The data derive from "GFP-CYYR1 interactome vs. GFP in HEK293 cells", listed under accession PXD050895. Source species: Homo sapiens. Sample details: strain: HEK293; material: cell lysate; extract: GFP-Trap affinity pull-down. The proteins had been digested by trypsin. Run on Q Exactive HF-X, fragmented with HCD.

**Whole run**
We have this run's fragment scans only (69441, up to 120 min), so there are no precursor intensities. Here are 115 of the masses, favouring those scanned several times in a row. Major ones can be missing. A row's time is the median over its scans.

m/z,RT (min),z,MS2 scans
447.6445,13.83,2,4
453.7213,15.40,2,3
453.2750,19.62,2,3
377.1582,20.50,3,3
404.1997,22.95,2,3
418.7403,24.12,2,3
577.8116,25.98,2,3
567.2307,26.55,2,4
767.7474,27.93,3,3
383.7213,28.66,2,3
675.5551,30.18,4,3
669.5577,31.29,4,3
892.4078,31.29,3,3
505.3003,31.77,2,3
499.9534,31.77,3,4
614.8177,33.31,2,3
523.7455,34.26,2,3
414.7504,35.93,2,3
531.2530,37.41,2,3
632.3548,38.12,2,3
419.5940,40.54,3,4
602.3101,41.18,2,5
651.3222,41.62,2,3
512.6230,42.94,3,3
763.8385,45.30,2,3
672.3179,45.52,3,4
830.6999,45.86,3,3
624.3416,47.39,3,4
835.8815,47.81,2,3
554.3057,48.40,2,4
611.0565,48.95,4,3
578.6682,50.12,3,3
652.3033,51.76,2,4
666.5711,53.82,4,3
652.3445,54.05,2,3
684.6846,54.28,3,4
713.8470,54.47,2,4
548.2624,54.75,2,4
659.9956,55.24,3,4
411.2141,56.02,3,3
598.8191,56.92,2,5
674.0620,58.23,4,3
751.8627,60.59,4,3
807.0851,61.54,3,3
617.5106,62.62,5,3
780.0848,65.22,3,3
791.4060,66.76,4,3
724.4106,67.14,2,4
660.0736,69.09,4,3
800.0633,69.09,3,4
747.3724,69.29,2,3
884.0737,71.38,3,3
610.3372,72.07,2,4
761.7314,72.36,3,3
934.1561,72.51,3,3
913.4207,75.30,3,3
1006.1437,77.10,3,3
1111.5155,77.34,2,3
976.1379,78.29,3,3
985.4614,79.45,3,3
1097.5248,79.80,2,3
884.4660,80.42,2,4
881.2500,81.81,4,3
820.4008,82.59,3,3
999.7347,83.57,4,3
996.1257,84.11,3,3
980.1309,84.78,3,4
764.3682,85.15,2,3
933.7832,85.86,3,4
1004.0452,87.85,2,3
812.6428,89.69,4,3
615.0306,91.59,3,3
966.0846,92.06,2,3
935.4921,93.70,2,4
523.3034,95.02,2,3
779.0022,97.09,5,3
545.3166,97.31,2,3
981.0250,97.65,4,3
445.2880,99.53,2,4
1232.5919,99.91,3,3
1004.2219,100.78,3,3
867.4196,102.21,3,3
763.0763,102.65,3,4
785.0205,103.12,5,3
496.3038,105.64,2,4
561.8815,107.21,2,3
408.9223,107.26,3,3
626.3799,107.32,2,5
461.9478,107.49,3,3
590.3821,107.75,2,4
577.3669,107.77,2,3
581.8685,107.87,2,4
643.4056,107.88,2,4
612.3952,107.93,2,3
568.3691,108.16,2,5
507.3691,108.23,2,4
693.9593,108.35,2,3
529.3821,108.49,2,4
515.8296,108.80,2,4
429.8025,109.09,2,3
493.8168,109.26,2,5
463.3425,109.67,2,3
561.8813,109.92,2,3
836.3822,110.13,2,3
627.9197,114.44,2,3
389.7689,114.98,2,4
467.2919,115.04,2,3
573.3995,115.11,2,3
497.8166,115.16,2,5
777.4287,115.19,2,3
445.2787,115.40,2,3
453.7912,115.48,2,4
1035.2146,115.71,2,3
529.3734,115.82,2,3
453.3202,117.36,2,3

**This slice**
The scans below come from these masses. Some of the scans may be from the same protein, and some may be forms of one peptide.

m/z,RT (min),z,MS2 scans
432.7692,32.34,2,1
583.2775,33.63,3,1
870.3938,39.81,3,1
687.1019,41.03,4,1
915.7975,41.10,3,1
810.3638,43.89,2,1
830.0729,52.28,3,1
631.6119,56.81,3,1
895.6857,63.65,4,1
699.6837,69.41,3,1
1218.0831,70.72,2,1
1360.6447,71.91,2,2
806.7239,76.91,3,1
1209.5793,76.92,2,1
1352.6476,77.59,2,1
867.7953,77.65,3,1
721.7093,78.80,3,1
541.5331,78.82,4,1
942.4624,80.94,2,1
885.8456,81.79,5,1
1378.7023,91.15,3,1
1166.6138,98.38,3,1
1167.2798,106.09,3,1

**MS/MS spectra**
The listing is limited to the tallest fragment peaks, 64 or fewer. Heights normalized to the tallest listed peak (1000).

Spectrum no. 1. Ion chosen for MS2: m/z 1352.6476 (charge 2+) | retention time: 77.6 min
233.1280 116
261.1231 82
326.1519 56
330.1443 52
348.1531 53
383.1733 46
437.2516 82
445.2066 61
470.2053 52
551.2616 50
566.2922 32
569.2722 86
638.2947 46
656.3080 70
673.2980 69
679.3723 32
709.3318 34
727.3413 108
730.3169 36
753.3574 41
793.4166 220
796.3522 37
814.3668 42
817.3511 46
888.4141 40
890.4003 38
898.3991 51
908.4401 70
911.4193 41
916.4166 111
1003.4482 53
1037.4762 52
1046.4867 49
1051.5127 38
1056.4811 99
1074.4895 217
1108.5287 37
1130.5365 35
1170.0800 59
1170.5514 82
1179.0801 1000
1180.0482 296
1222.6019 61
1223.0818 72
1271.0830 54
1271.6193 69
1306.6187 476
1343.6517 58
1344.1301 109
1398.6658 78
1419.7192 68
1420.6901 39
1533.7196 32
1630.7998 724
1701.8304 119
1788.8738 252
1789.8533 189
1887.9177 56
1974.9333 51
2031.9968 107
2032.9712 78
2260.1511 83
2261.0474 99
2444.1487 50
Best candidate: YPSPPMGSVSAPNLPTAEDNLEYVR
ID confidence: confident, 99%
Also possible: none
Peak labels: a2 = 233.1280, b2 = 261.1231, int(PPM) = 326.1519, b3-18 = 330.1443, b3 = 348.1531, int(PPMG) = 383.1733, y3 = 437.2516, b4 = 445.2066, int(PPMGS) = 470.2053, y4 = 566.2922, int(PPMGSV) = 569.2722, b6 = 673.2980, y5 = 679.3723, b7 = 730.3169, y6 = 793.4166, b8 = 817.3511, b9-18 = 898.3991, y7 = 908.4401, b9 = 916.4166, b10 = 1003.4482, y8 = 1037.4762, a11 = 1046.4867, b11-18 = 1056.4811, b11 = 1074.4895, y9 = 1108.5287, y21(2+) = 1130.5365, y22-18(2+) = 1170.0800, y22-17(2+) = 1170.5514, y22(2+) = 1179.0801, y23(2+) = 1222.6019, y11 = 1306.6187, precursor-18(2+) = 1343.6517, precursor-17(2+) = 1344.1301, b14 = 1398.6658, y12 = 1419.7192, y14 = 1630.7998, y15 = 1701.8304, y16 = 1788.8738, y17 = 1887.9177, y19 = 2031.9968, y23 = 2444.1487

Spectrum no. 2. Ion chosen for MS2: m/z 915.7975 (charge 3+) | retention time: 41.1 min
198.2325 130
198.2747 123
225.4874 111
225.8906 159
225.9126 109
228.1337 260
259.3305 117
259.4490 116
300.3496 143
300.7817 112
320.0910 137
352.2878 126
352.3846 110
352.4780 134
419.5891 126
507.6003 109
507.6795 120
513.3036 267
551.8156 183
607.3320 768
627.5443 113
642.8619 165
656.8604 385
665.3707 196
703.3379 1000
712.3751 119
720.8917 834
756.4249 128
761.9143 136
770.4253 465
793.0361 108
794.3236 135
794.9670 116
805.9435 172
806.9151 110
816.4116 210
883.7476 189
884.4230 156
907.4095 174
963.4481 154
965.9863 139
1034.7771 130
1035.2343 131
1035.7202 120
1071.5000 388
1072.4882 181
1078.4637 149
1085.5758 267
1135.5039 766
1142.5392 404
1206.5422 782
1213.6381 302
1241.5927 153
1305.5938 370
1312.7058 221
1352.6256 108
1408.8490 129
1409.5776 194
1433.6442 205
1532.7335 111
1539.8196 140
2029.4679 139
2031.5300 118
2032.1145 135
Best candidate: IKEIRESTGAQVQVAGDM[+15.9949]LPNSTER
ID confidence: probable, 90%
Also possible: none
Peak labels: int(QV) = 228.1337, int(GDM[+15.9949]) = 320.0910, b11(2+) = 607.3320, b12(2+) = 656.8604, y6 = 703.3379, b13-17(2+) = 712.3751, b13(2+) = 720.8917, b14-17(2+) = 761.9143, b14(2+) = 770.4253, b15(2+) = 805.9435, y7 = 816.4116, y8 = 963.4481, y10-64 = 1071.5000, y9 = 1078.4637, b10 = 1085.5758, y10 = 1135.5039, y11-64 = 1142.5392, y11 = 1206.5422, b11 = 1213.6381, y12 = 1305.5938, b12 = 1312.7058, y13 = 1433.6442, y14 = 1532.7335, b14 = 1539.8196

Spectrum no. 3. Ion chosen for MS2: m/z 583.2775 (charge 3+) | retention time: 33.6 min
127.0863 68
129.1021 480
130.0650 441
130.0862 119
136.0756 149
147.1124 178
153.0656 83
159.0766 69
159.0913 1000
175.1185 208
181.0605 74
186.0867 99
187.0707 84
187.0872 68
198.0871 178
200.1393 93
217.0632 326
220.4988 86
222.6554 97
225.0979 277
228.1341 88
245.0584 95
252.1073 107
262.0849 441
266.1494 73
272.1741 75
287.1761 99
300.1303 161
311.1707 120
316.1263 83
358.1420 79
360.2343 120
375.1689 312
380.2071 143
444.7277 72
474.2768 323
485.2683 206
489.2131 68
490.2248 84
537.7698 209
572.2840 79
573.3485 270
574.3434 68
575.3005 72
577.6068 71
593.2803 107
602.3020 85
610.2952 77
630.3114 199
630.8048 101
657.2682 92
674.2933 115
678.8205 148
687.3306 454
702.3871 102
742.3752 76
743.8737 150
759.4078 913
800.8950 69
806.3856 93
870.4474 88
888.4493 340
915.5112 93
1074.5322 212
Best candidate: M[+15.9949]NINGQWEGEVNGRK
ID confidence: confident, 99%
Also possible: none
Peak labels: y1-18 = 129.1021, y1-17 = 130.0862, y1 = 147.1124, int(EG-28) = 159.0766, Imm-W = 159.0913, int(GQ) = 186.0867, int(EG) = 187.0707, b2-64 = 198.0871, int(NI-28) = 200.1393, int(NI) = 228.1341, b2-17 = 245.0584, b2 = 262.0849, y5(2+) = 287.1761, int(NGQ) = 300.1303, b3-64 = 311.1707, int(WE) = 316.1263, b3-17 = 358.1420, y3 = 360.2343, b3 = 375.1689, y7(2+) = 380.2071, y8(2+) = 444.7277, y4 = 474.2768, b4 = 489.2131, y9(2+) = 537.7698, y5 = 573.3485, precursor-17(3+) = 577.6068, y10-17(2+) = 593.2803, b6-64 = 610.2952, y11(2+) = 630.3114, b6-17 = 657.2682, b6 = 674.2933, y12-17(2+) = 678.8205, y12(2+) = 687.3306, y6 = 702.3871, y7-17 = 742.3752, y13(2+) = 743.8737, y7 = 759.4078, y14(2+) = 800.8950, y8-18 = 870.4474, y8 = 888.4493, y9 = 1074.5322

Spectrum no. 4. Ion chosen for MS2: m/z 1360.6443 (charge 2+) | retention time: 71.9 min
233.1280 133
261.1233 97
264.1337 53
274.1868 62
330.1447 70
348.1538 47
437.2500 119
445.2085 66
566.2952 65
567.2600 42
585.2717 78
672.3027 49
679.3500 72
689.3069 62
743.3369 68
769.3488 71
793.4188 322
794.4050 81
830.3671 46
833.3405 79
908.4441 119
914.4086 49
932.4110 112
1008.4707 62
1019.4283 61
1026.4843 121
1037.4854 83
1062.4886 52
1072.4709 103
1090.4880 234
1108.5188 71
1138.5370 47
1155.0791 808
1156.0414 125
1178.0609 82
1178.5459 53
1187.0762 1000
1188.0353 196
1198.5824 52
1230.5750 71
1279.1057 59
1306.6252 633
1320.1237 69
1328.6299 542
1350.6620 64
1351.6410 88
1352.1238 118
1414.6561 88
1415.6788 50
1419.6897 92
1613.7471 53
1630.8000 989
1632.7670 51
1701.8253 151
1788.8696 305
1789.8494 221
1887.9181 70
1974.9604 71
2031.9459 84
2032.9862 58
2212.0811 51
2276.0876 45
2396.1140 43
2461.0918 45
Against scan 1, the neutral mass is about 15.99 Da heavier. The peaks in common include that scan's y8, y9, y11, y12, y14, y15, y16 and y17. Moved by the same mass: that scan's b6 to 689.3069, b8 to 833.3405, b9 to 932.4110, b11 to 1090.4880, b14 to 1414.6561.
Best candidate: YPSPPM[+15.9949]GSVSAPNLPTAEDNLEYVR
ID confidence: confident, 99%
Also possible: none
Peak labels: a2 = 233.1280, b2 = 261.1233, y2 = 274.1868, b3-18 = 330.1447, b3 = 348.1538, y3 = 437.2500, b4 = 445.2085, y4 = 566.2952, int(PPM[+15.9949]GSV) = 585.2717, b6 = 689.3069, b8-64 = 769.3488, y6 = 793.4188, b8 = 833.3405, y7 = 908.4441, b9-18 = 914.4086, b9 = 932.4110, b11-64 = 1026.4843, y8 = 1037.4854, a11 = 1062.4886, b11-18 = 1072.4709, b11 = 1090.4880, y9 = 1108.5188, y21(2+) = 1138.5370, y22-18(2+) = 1178.0609, y22-17(2+) = 1178.5459, y22(2+) = 1187.0762, y23-64(2+) = 1198.5824, y23(2+) = 1230.5750, y24(2+) = 1279.1057, y11 = 1306.6252, b14-64 = 1350.6620, precursor-18(2+) = 1351.6410, precursor-17(2+) = 1352.1238, b14 = 1414.6561, y12 = 1419.6897, y14 = 1630.8000, y15 = 1701.8253, y16 = 1788.8696, y17 = 1887.9181, y18 = 1974.9604, y21-64 = 2212.0811, y21 = 2276.0876

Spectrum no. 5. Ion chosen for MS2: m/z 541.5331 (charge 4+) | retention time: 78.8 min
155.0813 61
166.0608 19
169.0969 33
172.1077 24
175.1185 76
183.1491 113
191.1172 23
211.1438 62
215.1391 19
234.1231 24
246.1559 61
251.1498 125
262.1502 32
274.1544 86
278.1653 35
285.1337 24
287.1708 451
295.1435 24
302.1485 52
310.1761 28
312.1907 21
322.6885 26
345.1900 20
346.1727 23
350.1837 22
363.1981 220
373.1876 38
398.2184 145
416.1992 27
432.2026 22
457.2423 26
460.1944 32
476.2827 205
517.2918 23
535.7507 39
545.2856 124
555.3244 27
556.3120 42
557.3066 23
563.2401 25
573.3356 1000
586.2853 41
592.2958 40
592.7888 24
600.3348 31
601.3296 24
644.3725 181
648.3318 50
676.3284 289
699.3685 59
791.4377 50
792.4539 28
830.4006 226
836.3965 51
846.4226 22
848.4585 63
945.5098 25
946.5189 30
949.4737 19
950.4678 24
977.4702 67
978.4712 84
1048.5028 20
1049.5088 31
Best candidate: KIGDQEFDHLPALLEFYK
ID confidence: likely, 80%
Also possible: none
Peak labels: y4-17(2+) = 285.1337, y2 = 310.1761, y5(2+) = 350.1837, y6-17(2+) = 398.2184, y3 = 457.2423, b9(2+) = 535.7507, y4 = 586.2853, b10(2+) = 592.2958, b12(2+) = 676.3284, y5 = 699.3685

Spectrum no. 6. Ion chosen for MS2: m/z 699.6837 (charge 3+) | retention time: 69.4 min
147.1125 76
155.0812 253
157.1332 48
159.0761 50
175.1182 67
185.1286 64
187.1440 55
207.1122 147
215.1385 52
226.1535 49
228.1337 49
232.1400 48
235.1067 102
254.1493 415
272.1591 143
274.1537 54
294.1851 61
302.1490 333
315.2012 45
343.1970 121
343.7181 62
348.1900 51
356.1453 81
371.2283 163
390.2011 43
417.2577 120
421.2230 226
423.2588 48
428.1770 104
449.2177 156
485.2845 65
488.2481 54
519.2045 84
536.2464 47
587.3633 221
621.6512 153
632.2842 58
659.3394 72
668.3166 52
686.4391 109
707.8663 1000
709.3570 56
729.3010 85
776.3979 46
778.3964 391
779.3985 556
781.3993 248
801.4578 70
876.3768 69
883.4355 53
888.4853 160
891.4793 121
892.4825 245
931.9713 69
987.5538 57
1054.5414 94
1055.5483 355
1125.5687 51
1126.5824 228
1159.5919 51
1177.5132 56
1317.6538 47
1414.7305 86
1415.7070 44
Best candidate: FSPGFFPGTGDVSDVGLGKGR
ID confidence: confident, 99%
Also possible: none
Peak labels: y1 = 175.1182, a2 = 207.1122, int(GLG) = 228.1337, y2 = 232.1400, b2 = 235.1067, y6(2+) = 294.1851, int(PGF) = 302.1490, y7(2+) = 343.7181, y4 = 417.2577, int(PGTGD) = 428.1770, int(PGFF) = 449.2177, y10-18(2+) = 485.2845, b5 = 536.2464, y6 = 587.3633, y19(3+) = 621.6512, y14(2+) = 659.3394, y7 = 686.4391, y15(2+) = 707.8663, y16(2+) = 781.3993, y8 = 801.4578, y18(2+) = 883.4355, y9 = 888.4853, y19(2+) = 931.9713, y10 = 987.5538, y12 = 1159.5919, y14 = 1317.6538, y15 = 1414.7305

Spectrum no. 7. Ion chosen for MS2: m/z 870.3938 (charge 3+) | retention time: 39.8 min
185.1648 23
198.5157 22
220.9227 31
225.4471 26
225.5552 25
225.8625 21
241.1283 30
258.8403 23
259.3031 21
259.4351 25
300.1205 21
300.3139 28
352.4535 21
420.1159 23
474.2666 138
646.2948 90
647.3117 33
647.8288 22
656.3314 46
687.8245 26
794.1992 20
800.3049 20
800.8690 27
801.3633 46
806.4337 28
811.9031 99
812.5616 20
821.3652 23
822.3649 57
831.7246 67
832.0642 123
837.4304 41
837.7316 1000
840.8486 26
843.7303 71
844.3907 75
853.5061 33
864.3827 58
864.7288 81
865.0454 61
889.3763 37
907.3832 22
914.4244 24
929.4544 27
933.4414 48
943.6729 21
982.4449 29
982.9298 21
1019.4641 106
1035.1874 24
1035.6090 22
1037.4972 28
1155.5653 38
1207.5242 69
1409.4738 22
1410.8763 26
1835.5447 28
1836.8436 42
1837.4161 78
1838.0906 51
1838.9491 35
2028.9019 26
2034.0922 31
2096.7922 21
Best candidate: TRSWDSSS[+79.9663]PVDRPEPEAASPTTR
ID confidence: possible, 50%
Also possible: TRSWDS[+79.9663]SSPVDRPEPEAASPTTR [unlikely, 20%]; TRSWDSS[+79.9663]SPVDRPEPEAASPTTR [unlikely, 15%]
The peaks do not settle the modification site.
Peak labels for the first candidate: b2-17 = 241.1283, y4 = 474.2666, b5 = 646.2948, y12-17(2+) = 647.8288, y12(2+) = 656.3314, y15(2+) = 811.9031, precursor-98(3+) = 837.7316, b14(2+) = 840.8486, precursor-18(3+) = 864.3827, precursor-17(3+) = 864.7288, b15(2+) = 889.3763, y9 = 929.4544, y18-98(2+) = 933.4414, y18(2+) = 982.4449, b19-98(2+) = 1019.4641, y11 = 1155.5653

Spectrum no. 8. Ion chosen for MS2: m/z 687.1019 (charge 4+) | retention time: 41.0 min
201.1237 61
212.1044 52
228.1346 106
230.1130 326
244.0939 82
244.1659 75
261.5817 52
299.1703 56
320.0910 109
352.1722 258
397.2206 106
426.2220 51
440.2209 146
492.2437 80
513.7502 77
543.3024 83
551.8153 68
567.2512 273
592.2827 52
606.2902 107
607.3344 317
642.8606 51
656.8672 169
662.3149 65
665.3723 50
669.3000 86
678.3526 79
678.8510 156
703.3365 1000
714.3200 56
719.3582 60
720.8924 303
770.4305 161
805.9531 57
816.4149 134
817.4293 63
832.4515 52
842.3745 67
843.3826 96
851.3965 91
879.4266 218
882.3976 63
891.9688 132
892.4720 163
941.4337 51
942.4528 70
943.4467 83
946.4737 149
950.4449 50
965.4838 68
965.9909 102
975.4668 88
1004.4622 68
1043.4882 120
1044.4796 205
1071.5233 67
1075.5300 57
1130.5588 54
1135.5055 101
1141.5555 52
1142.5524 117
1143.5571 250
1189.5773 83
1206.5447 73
Same neutral mass as scan 2, in a different charge state and at about the same time. Recurring here: scan 2's b12(2+), b13(2+), b14(2+), b15(2+), y6, y7, y10 and y11.
Best candidate: IKEIRESTGAQVQVAGDM[+15.9949]LPNSTER
ID confidence: probable, 90%
Also possible: none
Peak labels: int(PN) = 212.1044, int(QV) = 228.1346, int(TGA) = 230.1130, int(AGD) = 244.0939, int(AQV) = 299.1703, int(GDM[+15.9949]) = 320.0910, y6(2+) = 352.1722, y4 = 492.2437, b10(2+) = 543.3024, y5 = 606.2902, b11(2+) = 607.3344, b12(2+) = 656.8672, y6 = 703.3365, b13(2+) = 720.8924, b14(2+) = 770.4305, b15(2+) = 805.9531, y7 = 816.4149, b17(2+) = 891.9688, b17(2+) isotope = 892.4720, b18(2+) = 965.4838, b18(2+) isotope = 965.9909, y20-18(2+) = 1044.4796, y10 = 1135.5055, y11-64 = 1142.5524, y11 = 1206.5447

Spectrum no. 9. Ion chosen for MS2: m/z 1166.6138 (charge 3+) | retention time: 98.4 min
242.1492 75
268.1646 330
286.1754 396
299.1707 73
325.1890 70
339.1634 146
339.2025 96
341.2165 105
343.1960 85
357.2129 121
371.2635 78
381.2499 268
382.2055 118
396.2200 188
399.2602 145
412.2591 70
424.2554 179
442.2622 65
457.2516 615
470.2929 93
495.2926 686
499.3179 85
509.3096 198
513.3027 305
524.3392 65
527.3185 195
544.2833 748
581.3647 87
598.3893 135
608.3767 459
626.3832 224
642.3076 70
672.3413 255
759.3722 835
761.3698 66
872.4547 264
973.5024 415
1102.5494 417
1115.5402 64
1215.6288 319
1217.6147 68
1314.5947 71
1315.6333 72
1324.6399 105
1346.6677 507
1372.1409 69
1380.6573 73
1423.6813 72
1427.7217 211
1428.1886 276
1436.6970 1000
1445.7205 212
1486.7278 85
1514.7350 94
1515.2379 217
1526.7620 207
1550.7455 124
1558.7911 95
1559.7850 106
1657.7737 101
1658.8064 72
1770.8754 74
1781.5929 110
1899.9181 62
Best candidate: AITIAGVP[+15.9949]QSVT[-18.0106]ECVKQICLVMLETLSQSPQGR
ID confidence: unlikely, 20%
Also possible: AITIAGVPQSVT[-18.0106]ECVKQICLVM[+15.9949]LETLSQSPQGR [unlikely, 5%]; AITIAGVPQSVTE[-18.0106]CVKQICLVM[+15.9949]LETLSQSPQGR [unlikely, 5%]
The peaks do not settle the modification site.
Peak labels for the first candidate: int(QI) = 242.1492, b3-18 = 268.1646, b3 = 286.1754, int(IAGV) = 341.2165, int(TIAG) = 343.1960, a4 = 371.2635, b4-18 = 381.2499, b4 = 399.2602, y4 = 457.2516, b5 = 470.2929, b6-18 = 509.3096, b6 = 527.3185, y5 = 544.2833, a7 = 598.3893, b7-18 = 608.3767, b7 = 626.3832, y6 = 672.3413, y7 = 759.3722, y8 = 872.4547, y9 = 973.5024, y10 = 1102.5494, y11 = 1215.6288, y12 = 1346.6677, y13-18 = 1427.7217, y26-17(2+) = 1428.1886, y26(2+) = 1436.6970, y13 = 1445.7205

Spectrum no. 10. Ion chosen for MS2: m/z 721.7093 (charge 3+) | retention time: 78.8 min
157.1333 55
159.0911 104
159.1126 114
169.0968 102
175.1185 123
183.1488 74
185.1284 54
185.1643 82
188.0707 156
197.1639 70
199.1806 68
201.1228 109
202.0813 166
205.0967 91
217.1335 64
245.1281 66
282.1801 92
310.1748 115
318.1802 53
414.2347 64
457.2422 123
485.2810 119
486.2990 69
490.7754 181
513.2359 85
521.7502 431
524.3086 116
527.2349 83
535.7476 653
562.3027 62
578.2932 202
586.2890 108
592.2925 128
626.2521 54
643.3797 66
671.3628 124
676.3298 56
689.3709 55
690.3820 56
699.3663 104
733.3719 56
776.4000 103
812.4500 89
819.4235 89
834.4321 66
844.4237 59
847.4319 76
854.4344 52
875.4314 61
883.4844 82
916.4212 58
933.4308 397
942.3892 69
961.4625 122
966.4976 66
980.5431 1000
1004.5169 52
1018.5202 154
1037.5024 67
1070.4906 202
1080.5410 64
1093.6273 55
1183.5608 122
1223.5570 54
Best candidate: KIGDQEFDHLPALLEFYK
ID confidence: confident, 99%
Also possible: none
Peak labels: int(AL-28) = 157.1333, int(PA) = 169.0968, int(AL) = 185.1284, b3-17 = 282.1801, y2 = 310.1748, b4 = 414.2347, y3 = 457.2422, y8(2+) = 490.7754, int(PALLE) = 524.3086, b9-17(2+) = 527.2349, b9(2+) = 535.7476, y4 = 586.2890, b10(2+) = 592.2925, b12(2+) = 676.3298, y5 = 699.3663, y6 = 812.4500, y14(2+) = 875.4314, y7 = 883.4844, b8-17 = 916.4212, b8 = 933.4308, y16(2+) = 961.4625, y8 = 980.5431, b9 = 1070.4906, y9 = 1093.6273, b10 = 1183.5608

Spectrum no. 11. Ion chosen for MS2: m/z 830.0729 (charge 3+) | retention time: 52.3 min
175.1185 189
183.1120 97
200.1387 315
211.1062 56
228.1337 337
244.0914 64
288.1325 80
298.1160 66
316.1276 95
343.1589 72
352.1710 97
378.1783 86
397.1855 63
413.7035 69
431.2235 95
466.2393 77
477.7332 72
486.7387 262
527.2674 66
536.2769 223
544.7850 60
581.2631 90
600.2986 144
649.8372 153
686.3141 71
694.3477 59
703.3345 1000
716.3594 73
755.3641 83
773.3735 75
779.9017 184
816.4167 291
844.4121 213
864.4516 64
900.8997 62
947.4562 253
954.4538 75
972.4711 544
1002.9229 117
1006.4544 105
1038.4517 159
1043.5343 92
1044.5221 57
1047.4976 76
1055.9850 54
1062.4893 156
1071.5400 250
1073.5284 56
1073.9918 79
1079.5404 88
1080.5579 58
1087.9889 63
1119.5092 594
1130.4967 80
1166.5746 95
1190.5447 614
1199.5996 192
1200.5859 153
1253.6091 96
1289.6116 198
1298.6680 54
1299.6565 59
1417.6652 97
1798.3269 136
Relative to scan 8, the neutral mass is about 257.18 Da lighter. The peaks in common include that scan's y6, y6(2+) and y7.
Best candidate: EIRESTGAQVQVAGDMLPNSTER
ID confidence: confident, 99%
Also possible: none
Peak labels: y1 = 175.1185, int(QV-28) = 200.1387, int(QV) = 228.1337, int(AGD) = 244.0914, int(VAGD) = 343.1589, y6(2+) = 352.1710, b8-18(2+) = 413.7035, b9-18(2+) = 477.7332, b9(2+) = 486.7387, b10-18(2+) = 527.2674, b10(2+) = 536.2769, b11(2+) = 600.2986, b12(2+) = 649.8372, y6-17 = 686.3141, y6 = 703.3345, b6 = 716.3594, b7-18 = 755.3641, b7 = 773.3735, y7 = 816.4167, b8 = 844.4121, y8 = 947.4562, b9-18 = 954.4538, b9 = 972.4711, y9 = 1062.4893, b10 = 1071.5400, y10 = 1119.5092, y11 = 1190.5447, b11 = 1199.5996, y12 = 1289.6116, b12 = 1298.6680, y13 = 1417.6652

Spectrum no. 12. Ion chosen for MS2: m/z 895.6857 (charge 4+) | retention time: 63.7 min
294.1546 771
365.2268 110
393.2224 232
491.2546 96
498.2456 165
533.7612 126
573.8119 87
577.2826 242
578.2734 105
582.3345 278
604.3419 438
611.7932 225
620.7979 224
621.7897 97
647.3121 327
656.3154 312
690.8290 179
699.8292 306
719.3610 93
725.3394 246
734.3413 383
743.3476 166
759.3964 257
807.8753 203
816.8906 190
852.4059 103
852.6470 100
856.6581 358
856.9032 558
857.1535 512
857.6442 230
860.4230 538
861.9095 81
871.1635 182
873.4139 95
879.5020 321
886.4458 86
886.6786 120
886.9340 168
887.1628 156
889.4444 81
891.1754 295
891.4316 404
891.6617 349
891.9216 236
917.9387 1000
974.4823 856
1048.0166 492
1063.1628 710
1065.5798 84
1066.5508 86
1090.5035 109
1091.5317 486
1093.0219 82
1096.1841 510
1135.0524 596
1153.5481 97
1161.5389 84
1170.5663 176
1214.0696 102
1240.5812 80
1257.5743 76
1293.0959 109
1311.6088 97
Best candidate: VGHVTERTDASSASSFLDSDELERTGIDLGTTGR
ID confidence: confident, 99%
Also possible: none
Peak labels: b3 = 294.1546, a4 = 365.2268, b4 = 393.2224, y5 = 491.2546, b9(2+) = 498.2456, b10(2+) = 533.7612, y11(2+) = 573.8119, b11(2+) = 577.2826, y6 = 604.3419, b12-18(2+) = 611.7932, b12(2+) = 620.7979, b13-18(2+) = 647.3121, b13(2+) = 656.3154, b14-18(2+) = 690.8290, b14(2+) = 699.8292, y7 = 719.3610, b15-18(2+) = 734.3413, b15(2+) = 743.3476, y14(2+) = 759.3964, b16-18(2+) = 807.8753, b16(2+) = 816.8906, y32(4+) = 856.6581, y32(4+) isotope = 856.9032, y32(4+) 2nd isotope = 857.1535, y16(2+) = 860.4230, b17(2+) = 873.4139, precursor-18(4+) = 891.1754, precursor-17(4+) = 891.4316, y17(2+) = 917.9387, y18(2+) = 974.4823, y19(2+) = 1048.0166, y30(3+) = 1063.1628, y20(2+) = 1091.5317, y31(3+) = 1096.1841, y21(2+) = 1135.0524, b11 = 1153.5481, y22-18(2+) = 1161.5389, y22(2+) = 1170.5663, y23(2+) = 1214.0696, b12 = 1240.5812, y24(2+) = 1257.5743, y25(2+) = 1293.0959, b13 = 1311.6088

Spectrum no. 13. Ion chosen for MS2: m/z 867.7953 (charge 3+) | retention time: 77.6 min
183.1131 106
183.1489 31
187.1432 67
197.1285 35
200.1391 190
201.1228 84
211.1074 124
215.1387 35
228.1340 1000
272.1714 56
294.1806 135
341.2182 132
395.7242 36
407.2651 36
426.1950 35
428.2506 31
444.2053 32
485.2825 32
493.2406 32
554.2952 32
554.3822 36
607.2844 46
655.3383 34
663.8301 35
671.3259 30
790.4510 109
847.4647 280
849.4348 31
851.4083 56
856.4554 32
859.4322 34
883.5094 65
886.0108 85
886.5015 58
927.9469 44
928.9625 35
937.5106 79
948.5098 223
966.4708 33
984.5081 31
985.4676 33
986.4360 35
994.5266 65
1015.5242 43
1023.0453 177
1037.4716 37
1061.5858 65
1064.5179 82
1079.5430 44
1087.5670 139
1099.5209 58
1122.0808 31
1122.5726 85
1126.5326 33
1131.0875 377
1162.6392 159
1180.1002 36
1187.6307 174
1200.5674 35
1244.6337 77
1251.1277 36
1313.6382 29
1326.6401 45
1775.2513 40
Best candidate: INISEGNCPERIITLTGPTNAIFK
ID confidence: confident, 99%
Also possible: none
Peak labels: int(IS-18) = 183.1131, int(IT-28) = 187.1432, int(IT-18) = 197.1285, a2 = 200.1391, int(IS) = 201.1228, b2-17 = 211.1074, int(IT) = 215.1387, b2 = 228.1340, y2 = 294.1806, b3 = 341.2182, y7(2+) = 395.7242, y3 = 407.2651, b4 = 428.2506, int(NISE) = 444.2053, b11(2+) = 607.2844, b12(2+) = 663.8301, y7 = 790.4510, y8 = 847.4647, y16(2+) = 886.0108, y17(2+) = 937.5106, y9 = 948.5098, y18(2+) = 994.5266, y19(2+) = 1023.0453, y10 = 1061.5858, y20(2+) = 1087.5670, y21-18(2+) = 1122.0808, y21-17(2+) = 1122.5726, y21(2+) = 1131.0875, y11 = 1162.6392, y22(2+) = 1187.6307, y23(2+) = 1244.6337, b12 = 1326.6401

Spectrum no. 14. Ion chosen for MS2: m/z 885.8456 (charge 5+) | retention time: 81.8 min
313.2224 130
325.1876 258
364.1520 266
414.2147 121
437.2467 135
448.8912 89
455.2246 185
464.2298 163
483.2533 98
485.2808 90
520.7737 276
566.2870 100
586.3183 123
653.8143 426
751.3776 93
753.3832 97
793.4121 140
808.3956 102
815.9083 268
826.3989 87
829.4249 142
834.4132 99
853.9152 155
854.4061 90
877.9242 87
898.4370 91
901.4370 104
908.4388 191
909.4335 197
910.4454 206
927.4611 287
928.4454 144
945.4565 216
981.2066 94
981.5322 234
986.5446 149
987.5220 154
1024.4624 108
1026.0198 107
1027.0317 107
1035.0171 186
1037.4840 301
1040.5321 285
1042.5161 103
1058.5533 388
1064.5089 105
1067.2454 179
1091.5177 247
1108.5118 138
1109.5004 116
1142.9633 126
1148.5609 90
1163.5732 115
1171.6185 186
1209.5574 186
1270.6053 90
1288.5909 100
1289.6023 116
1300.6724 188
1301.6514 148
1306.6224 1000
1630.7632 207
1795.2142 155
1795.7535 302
Against scan 1, this peptide measures about 1720.91 Da heavier. The peaks in common include scan 1's y3, y4, y6, y7, y8, y9 and y11.
Best candidate: IHYLDTTTLIEPAPRYPSPPMGSVSAPNLPTAEDNLEYVR
ID confidence: probable, 90%
Also possible: none
Peak labels: int(PNL) = 325.1876, b3 = 414.2147, y3 = 437.2467, b8-18(2+) = 464.2298, b9-18(2+) = 520.7737, y4 = 566.2870, b10(2+) = 586.3183, y11(2+) = 653.8143, y6 = 793.4121, y14(2+) = 815.9083, b7-18 = 826.3989, y7 = 908.4388, b8-18 = 927.4611, b8 = 945.4565, b18-18(2+) = 1026.0198, b18(2+) = 1035.0171, y8 = 1037.4840, b29(3+) = 1040.5321, y29(3+) = 1042.5161, b9 = 1058.5533, y9-17 = 1091.5177, y9 = 1108.5118, b10 = 1171.6185, y10 = 1209.5574, y11-18 = 1288.5909, y11-17 = 1289.6023, b11 = 1300.6724, y11 = 1306.6224

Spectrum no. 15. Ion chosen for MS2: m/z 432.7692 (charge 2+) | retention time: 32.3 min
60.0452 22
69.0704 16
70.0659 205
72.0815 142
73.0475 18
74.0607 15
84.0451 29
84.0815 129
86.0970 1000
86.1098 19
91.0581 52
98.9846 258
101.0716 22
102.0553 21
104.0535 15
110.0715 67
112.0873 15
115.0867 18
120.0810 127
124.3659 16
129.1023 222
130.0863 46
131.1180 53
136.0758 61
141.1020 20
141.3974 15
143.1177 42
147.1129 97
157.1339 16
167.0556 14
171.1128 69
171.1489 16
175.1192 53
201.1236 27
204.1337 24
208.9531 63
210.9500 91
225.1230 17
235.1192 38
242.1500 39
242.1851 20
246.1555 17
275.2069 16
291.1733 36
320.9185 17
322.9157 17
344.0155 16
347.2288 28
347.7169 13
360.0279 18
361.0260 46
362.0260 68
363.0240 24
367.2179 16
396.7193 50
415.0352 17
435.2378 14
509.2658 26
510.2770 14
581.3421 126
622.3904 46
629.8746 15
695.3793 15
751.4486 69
Best candidate: IGLPHSIK
ID confidence: confident, 99%
Also possible: none
Peak labels: Imm-S = 60.0452, Imm-P = 70.0659, Imm-K-17 = 84.0815, Imm-L/I = 86.0970, Imm-H = 110.0715, y1-18 = 129.1023, y1-17 = 130.0863, a2 = 143.1177, y1 = 147.1129, b2 = 171.1128, int(SI) = 201.1236, int(PH) = 235.1192, y2-18 = 242.1851, y5(2+) = 291.1733, y3 = 347.2288, y6(2+) = 347.7169, y7-18(2+) = 367.2179, int(LPHS) = 435.2378, y5 = 581.3421, y7 = 751.4486

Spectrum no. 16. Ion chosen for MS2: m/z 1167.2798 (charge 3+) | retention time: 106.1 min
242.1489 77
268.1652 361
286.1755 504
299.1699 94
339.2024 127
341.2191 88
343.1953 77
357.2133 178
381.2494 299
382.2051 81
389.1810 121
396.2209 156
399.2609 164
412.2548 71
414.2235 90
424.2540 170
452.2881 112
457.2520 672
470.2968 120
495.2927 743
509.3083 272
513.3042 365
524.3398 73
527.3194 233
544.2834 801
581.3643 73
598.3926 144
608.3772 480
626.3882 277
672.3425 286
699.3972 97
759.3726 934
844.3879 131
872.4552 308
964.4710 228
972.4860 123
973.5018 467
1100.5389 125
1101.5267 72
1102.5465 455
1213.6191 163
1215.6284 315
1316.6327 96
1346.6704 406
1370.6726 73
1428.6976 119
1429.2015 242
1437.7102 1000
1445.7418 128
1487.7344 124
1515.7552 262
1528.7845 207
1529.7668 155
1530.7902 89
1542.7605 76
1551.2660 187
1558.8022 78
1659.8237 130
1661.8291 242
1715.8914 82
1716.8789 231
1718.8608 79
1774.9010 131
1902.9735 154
Best candidate: AITIAGVPQSVTECVKQICLVMLETLSQSPQGR
ID confidence: confident, 99%
Also possible: none
Peak labels: int(QI) = 242.1489, b3-18 = 268.1652, b3 = 286.1755, int(IAGV) = 341.2191, int(TIAG) = 343.1953, b4-18 = 381.2494, int(GVPQ) = 382.2051, b4 = 399.2609, b5-18 = 452.2881, y4 = 457.2520, b5 = 470.2968, b6-18 = 509.3083, b6 = 527.3194, y5 = 544.2834, a7 = 598.3926, b7-18 = 608.3772, b7 = 626.3882, y6 = 672.3425, y7 = 759.3726, y8 = 872.4552, y9 = 973.5018, y10 = 1102.5465, y11 = 1215.6284, y12 = 1346.6704, y13-17 = 1428.6976, y26-17(2+) = 1429.2015, y26(2+) = 1437.7102, y13 = 1445.7418, y28(2+) = 1515.7552, y29-17(2+) = 1542.7605, y14 = 1558.8022, y15 = 1661.8291, y16 = 1774.9010, y17 = 1902.9735

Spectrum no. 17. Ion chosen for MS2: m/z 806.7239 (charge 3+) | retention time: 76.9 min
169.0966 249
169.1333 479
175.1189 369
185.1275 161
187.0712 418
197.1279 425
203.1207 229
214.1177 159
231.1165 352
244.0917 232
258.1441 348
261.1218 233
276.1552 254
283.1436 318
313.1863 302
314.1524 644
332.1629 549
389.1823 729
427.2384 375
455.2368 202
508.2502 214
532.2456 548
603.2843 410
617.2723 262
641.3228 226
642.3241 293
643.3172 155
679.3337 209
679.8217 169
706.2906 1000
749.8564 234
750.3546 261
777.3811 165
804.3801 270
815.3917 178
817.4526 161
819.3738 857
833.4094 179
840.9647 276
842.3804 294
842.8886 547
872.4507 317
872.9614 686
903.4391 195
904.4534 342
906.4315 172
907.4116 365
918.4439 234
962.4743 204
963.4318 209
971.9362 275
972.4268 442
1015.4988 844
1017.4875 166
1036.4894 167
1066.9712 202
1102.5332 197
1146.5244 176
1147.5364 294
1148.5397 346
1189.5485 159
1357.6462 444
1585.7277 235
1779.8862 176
Best candidate: VMTIPYQPMPASSPVICAGGQDR
ID confidence: confident, 99%
Also possible: none
Peak labels: y1 = 175.1189, a2 = 203.1207, b2 = 231.1165, b3-18 = 314.1524, b3 = 332.1629, int(PYQ) = 389.1823, b4-18 = 427.2384, y10(2+) = 508.2502, y5 = 532.2456, y6 = 603.2843, int(PYQPM) = 617.2723, y14(2+) = 679.3337, y7 = 706.2906, y8 = 819.3738, b7 = 833.4094, y9 = 918.4439, y10 = 1015.4988, y11 = 1102.5332, y12 = 1189.5485, y14 = 1357.6462, y16 = 1585.7277

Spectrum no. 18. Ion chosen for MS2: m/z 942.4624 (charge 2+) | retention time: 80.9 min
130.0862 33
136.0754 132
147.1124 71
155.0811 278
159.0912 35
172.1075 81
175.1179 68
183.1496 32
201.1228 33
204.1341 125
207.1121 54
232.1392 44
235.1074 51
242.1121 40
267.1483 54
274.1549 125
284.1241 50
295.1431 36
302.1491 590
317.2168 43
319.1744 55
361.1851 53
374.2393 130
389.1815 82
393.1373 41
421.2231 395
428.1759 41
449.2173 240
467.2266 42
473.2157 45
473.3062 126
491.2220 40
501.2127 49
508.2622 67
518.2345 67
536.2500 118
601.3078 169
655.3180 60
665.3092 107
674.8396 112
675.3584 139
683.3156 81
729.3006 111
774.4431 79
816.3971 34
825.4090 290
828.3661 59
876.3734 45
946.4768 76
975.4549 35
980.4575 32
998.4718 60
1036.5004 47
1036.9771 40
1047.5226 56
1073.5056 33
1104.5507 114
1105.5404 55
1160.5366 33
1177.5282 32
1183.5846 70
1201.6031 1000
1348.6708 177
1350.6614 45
Against scan 6, the neutral mass is about 213.12 Da lighter. The peaks in common include scan 6's b2 and b5. Shifted by that mass: that scan's y4 to 204.1341 (y2 here), y6 to 374.2393 (y4 here), y9 to 675.3584 (y7 here), y12 to 946.4768 (y10 here), y14 to 1104.5507 (y12 here).
Best candidate: FSPGFFPGTGDVSDVGLGK
ID confidence: confident, 99%
Also possible: none
Peak labels: y1-17 = 130.0862, y1 = 147.1124, int(PG) = 155.0811, y2 = 204.1341, a2 = 207.1121, b2 = 235.1074, int(SPG) = 242.1121, int(FF-28) = 267.1483, int(FF) = 295.1431, int(PGF) = 302.1491, y3 = 317.2168, a4 = 361.1851, y4 = 374.2393, b4 = 389.1815, int(PGTGD) = 428.1759, int(PGFF) = 449.2173, y5 = 473.3062, b5-18 = 518.2345, b5 = 536.2500, y13(2+) = 601.3078, a6 = 655.3180, b6-18 = 665.3092, y14(2+) = 674.8396, y7 = 675.3584, b6 = 683.3156, y17-18(2+) = 816.3971, y17(2+) = 825.4090, y10 = 946.4768, y11 = 1047.5226, y12 = 1104.5507, y13-18 = 1183.5846, y13 = 1201.6031, y14 = 1348.6708

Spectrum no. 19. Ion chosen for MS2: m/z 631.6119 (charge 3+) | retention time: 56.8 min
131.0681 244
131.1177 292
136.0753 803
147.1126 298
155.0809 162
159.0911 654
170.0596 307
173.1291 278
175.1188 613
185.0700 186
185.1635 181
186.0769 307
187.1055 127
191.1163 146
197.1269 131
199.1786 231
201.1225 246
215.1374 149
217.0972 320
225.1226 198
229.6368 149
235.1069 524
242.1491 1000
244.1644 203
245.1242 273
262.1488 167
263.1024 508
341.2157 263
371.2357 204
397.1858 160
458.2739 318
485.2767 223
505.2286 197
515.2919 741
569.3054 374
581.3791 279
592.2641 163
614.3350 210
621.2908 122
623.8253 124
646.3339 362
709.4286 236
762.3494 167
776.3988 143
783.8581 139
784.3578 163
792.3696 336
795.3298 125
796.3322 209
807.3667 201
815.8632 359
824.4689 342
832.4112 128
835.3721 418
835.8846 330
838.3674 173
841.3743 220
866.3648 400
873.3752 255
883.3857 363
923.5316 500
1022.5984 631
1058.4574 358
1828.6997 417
Best candidate: FDSSDRSAW[+31.9898]YMGPVSR
ID confidence: probable, 85%
Also possible: none
Peak labels: Imm-Y = 136.0753, Imm-W = 159.0911, y1 = 175.1188, y4(2+) = 229.6368, a2 = 235.1069, y2-17 = 245.1242, y2 = 262.1488, b2 = 263.1024, y4 = 458.2739, y8-18(2+) = 505.2286, y5 = 515.2919, y6 = 646.3339, y7-17 = 792.3696, b7 = 795.3298, y14-17(2+) = 807.3667, y14(2+) = 815.8632, a8 = 838.3674, b8 = 866.3648, y15(2+) = 873.3752

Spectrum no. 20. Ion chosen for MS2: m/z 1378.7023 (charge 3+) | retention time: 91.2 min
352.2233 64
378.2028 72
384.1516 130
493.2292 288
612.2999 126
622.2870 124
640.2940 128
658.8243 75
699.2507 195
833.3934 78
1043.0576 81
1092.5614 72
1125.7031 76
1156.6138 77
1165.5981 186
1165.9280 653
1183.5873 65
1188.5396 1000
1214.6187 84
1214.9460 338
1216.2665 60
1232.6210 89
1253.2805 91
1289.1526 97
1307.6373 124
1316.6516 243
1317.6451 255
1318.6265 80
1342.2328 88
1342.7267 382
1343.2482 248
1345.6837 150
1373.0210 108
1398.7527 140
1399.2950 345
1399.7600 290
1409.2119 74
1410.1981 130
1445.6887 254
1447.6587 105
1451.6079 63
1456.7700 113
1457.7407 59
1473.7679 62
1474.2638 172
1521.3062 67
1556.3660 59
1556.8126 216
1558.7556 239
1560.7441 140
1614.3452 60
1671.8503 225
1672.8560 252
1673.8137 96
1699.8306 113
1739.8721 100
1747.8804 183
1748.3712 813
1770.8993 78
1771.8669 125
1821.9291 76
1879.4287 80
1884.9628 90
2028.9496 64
Best candidate: TLYDFPGNDAEDLPFKKGEILVIIEKPEEQWWSAR
ID confidence: probable, 90%
Also possible: none
Peak labels: b3 = 378.2028, int(PGND) = 384.1516, b4 = 493.2292, a5 = 612.2999, b5-18 = 622.2870, b5 = 640.2940, y10(2+) = 658.8243, y6 = 833.3934, y9 = 1188.5396, y10 = 1316.6516, y10 isotope = 1317.6451, y22(2+) = 1342.2328, precursor-17(3+) = 1373.0210, y23(2+) = 1398.7527, y11 = 1445.6887, b13 = 1451.6079, b26(2+) = 1473.7679, b26(2+) isotope = 1474.2638, y12 = 1558.7556, y13 = 1671.8503, y13 isotope = 1672.8560, y30(2+) = 1747.8804, y14 = 1770.8993

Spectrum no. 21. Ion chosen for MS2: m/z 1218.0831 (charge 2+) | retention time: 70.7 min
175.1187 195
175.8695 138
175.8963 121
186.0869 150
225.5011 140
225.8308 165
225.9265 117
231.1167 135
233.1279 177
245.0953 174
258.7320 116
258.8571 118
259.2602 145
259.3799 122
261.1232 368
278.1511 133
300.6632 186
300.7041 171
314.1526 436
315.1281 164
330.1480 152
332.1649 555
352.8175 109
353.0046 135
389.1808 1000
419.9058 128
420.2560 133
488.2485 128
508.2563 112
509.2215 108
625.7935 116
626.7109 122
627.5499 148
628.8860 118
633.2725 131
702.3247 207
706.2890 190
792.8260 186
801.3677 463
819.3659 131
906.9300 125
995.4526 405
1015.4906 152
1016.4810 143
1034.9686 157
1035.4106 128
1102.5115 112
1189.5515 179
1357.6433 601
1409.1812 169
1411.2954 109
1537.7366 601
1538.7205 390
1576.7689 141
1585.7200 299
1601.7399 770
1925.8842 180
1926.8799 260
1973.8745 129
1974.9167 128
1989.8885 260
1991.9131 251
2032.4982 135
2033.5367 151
Best candidate: VMTIPYQPM[+15.9949]PASSPVICAGGQDR with an M+1 precursor
ID confidence: confident, 99%
Also possible: none
Peak labels: y1 = 175.1187, int(AGG) = 186.0869, b2 = 231.1167, b3-18 = 314.1526, b3 = 332.1649, int(PYQ) = 389.1808, y7 = 706.2890, y16(2+) = 801.3677, y8 = 819.3659, y19(2+) = 995.4526, y10 = 1015.4906, y11 = 1102.5115, y12 = 1189.5515, y14 = 1357.6433, y16-64 = 1537.7366, y16 = 1601.7399, y19 = 1989.8885

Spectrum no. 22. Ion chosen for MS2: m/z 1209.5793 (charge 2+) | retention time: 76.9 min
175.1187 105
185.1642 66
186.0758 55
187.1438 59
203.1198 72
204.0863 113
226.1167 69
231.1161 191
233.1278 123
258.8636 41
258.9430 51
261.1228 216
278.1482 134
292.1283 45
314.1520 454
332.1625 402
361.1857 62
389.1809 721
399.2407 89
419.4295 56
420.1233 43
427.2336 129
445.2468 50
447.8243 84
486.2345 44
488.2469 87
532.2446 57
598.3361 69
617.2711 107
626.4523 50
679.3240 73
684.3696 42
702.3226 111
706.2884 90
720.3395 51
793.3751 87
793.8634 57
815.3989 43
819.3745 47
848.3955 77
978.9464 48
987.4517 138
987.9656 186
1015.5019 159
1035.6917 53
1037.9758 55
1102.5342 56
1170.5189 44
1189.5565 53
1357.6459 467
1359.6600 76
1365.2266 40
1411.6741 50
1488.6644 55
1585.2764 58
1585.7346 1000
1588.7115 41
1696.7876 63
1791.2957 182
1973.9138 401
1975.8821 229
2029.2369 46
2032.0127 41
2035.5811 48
The same neutral mass as scan 17, in a different charge state and at about the same time. Shared peaks include that scan's y7, y8, y10, y11, y12, y14, y14(2+) and y16.
Best candidate: VMTIPYQPMPASSPVICAGGQDR
ID confidence: confident, 99%
Also possible: none
Peak labels: y1 = 175.1187, a2 = 203.1198, int(QP) = 226.1167, b2 = 231.1161, int(PY-28) = 233.1278, int(PY) = 261.1228, int(YQ) = 292.1283, b3-18 = 314.1520, b3 = 332.1625, int(PYQ) = 389.1809, b4-18 = 427.2336, b4 = 445.2468, int(PYQP) = 486.2345, y5 = 532.2446, int(PYQPM) = 617.2711, y14(2+) = 679.3240, y7 = 706.2884, y16(2+) = 793.3751, b7-18 = 815.3989, y8 = 819.3745, y17-18(2+) = 848.3955, y19-17(2+) = 978.9464, y19(2+) = 987.4517, y10 = 1015.5019, y11 = 1102.5342, y12 = 1189.5565, y14 = 1357.6459, y15 = 1488.6644, y16 = 1585.7346, y17-17 = 1696.7876, y19 = 1973.9138

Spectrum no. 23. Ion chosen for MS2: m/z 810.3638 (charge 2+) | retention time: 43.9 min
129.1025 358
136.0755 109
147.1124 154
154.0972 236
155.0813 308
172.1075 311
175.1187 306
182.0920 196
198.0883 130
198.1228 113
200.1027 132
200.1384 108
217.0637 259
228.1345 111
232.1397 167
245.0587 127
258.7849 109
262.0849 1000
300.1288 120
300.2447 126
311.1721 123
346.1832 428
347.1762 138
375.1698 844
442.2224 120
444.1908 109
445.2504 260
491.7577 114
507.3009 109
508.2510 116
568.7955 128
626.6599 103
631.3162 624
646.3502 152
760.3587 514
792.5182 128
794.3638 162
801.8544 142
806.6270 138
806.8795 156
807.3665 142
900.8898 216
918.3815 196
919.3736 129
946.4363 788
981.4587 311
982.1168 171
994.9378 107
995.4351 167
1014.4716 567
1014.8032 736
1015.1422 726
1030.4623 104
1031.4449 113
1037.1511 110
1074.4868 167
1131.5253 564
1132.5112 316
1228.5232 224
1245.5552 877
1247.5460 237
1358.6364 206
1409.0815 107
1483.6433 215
Against scan 3, the neutral mass is about 128.10 Da lighter. The peaks in common include that scan's b2 and b3. Moved by the same mass: scan 3's y3 to 232.1397 (y2 here), y4 to 346.1832 (y3 here), y5 to 445.2504 (y4 here), y7 to 631.3162 (y6 here), y8 to 760.3587 (y7 here).
Best candidate: M[+15.9949]NINGQWEGEVNGR
ID confidence: confident, 99%
Also possible: none
Peak labels: y1 = 175.1187, b2-64 = 198.0883, int(NI-28) = 200.1384, int(NI) = 228.1345, y2 = 232.1397, b2-17 = 245.0587, b2 = 262.0849, int(NGQ) = 300.1288, b3-64 = 311.1721, y3 = 346.1832, a3 = 347.1762, b3 = 375.1698, y4 = 445.2504, y6 = 631.3162, y7 = 760.3587, precursor-17(2+) = 801.8544, y8 = 946.4363, y9 = 1074.4868, y10 = 1131.5253, y11-17 = 1228.5232, y11 = 1245.5552, y12 = 1358.6364

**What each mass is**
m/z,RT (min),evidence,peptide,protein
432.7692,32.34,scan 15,IGLPHSIK,RBM39
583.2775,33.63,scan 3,M[+15.9949]NINGQWEGEVNGRK,CRKL
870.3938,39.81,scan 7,TRSWDSSS[+79.9663]PVDRPEPEAASPTTR (site uncertain),ZC3HC1
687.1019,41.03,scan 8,IKEIRESTGAQVQVAGDM[+15.9949]LPNSTER,PCBP1 (or a close relative)
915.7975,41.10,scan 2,IKEIRESTGAQVQVAGDM[+15.9949]LPNSTER,PCBP1 (or a close relative)
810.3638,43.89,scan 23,M[+15.9949]NINGQWEGEVNGR,CRKL
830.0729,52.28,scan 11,EIRESTGAQVQVAGDMLPNSTER,PCBP1 (or a close relative)
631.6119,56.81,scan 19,FDSSDRSAW[+31.9898]YMGPVSR,CRKL
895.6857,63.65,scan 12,VGHVTERTDASSASSFLDSDELERTGIDLGTTGR,RBM39
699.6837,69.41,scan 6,FSPGFFPGTGDVSDVGLGKGR,HDAC8
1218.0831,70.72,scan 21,VMTIPYQPM[+15.9949]PASSPVICAGGQDR with an M+1 precursor,PCBP1
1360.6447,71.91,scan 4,YPSPPM[+15.9949]GSVSAPNLPTAEDNLEYVR,CRKL
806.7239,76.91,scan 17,VMTIPYQPMPASSPVICAGGQDR,PCBP1
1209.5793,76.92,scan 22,VMTIPYQPMPASSPVICAGGQDR,PCBP1
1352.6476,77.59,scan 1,YPSPPMGSVSAPNLPTAEDNLEYVR,CRKL
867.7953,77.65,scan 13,INISEGNCPERIITLTGPTNAIFK,PCBP1
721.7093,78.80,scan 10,KIGDQEFDHLPALLEFYK,CRKL
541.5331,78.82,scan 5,KIGDQEFDHLPALLEFYK (uncertain),"CRKL, if the peptide is right"
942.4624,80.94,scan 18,FSPGFFPGTGDVSDVGLGK,HDAC8
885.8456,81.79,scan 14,IHYLDTTTLIEPAPRYPSPPMGSVSAPNLPTAEDNLEYVR,CRKL
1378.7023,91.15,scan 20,TLYDFPGNDAEDLPFKKGEILVIIEKPEEQWWSAR,CRKL
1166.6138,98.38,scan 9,AITIAGVP[+15.9949]QSVT[-18.0106]ECVKQICLVMLETLSQSPQGR (only a guess),"PCBP1, if the peptide is right"
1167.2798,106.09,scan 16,AITIAGVPQSVTECVKQICLVMLETLSQSPQGR,PCBP1

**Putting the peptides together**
- Scans 1, 3, 4, 10, 14, 19, 20 and 23: 7 peptides of Crk-like protein (CRKL, P46109). These scans cover residues 6-21, 72-164 and 269-283 of its 303 residues. Scan 5 may belong here too.
- Scans 2, 8, 11, 13, 16, 17, 21 and 22: 5 peptides of Poly(rC)-binding protein 1 (PCBP1, Q15365). These scans cover residues 47-70 and 120-200 of its 356 residues. 2 of the peptides could also come from a close relative. Scan 9 may belong here too.
- Scans 6 and 18: 2 peptides of Histone deacetylase 8 (HDAC8, Q9BY41). These scans cover residues 203-223 of its 377 residues.
- Scans 12 and 15: 2 peptides of RNA-binding protein 39 (RBM39, Q14498). These scans cover residues 112-119 and 323-356 of its 530 residues.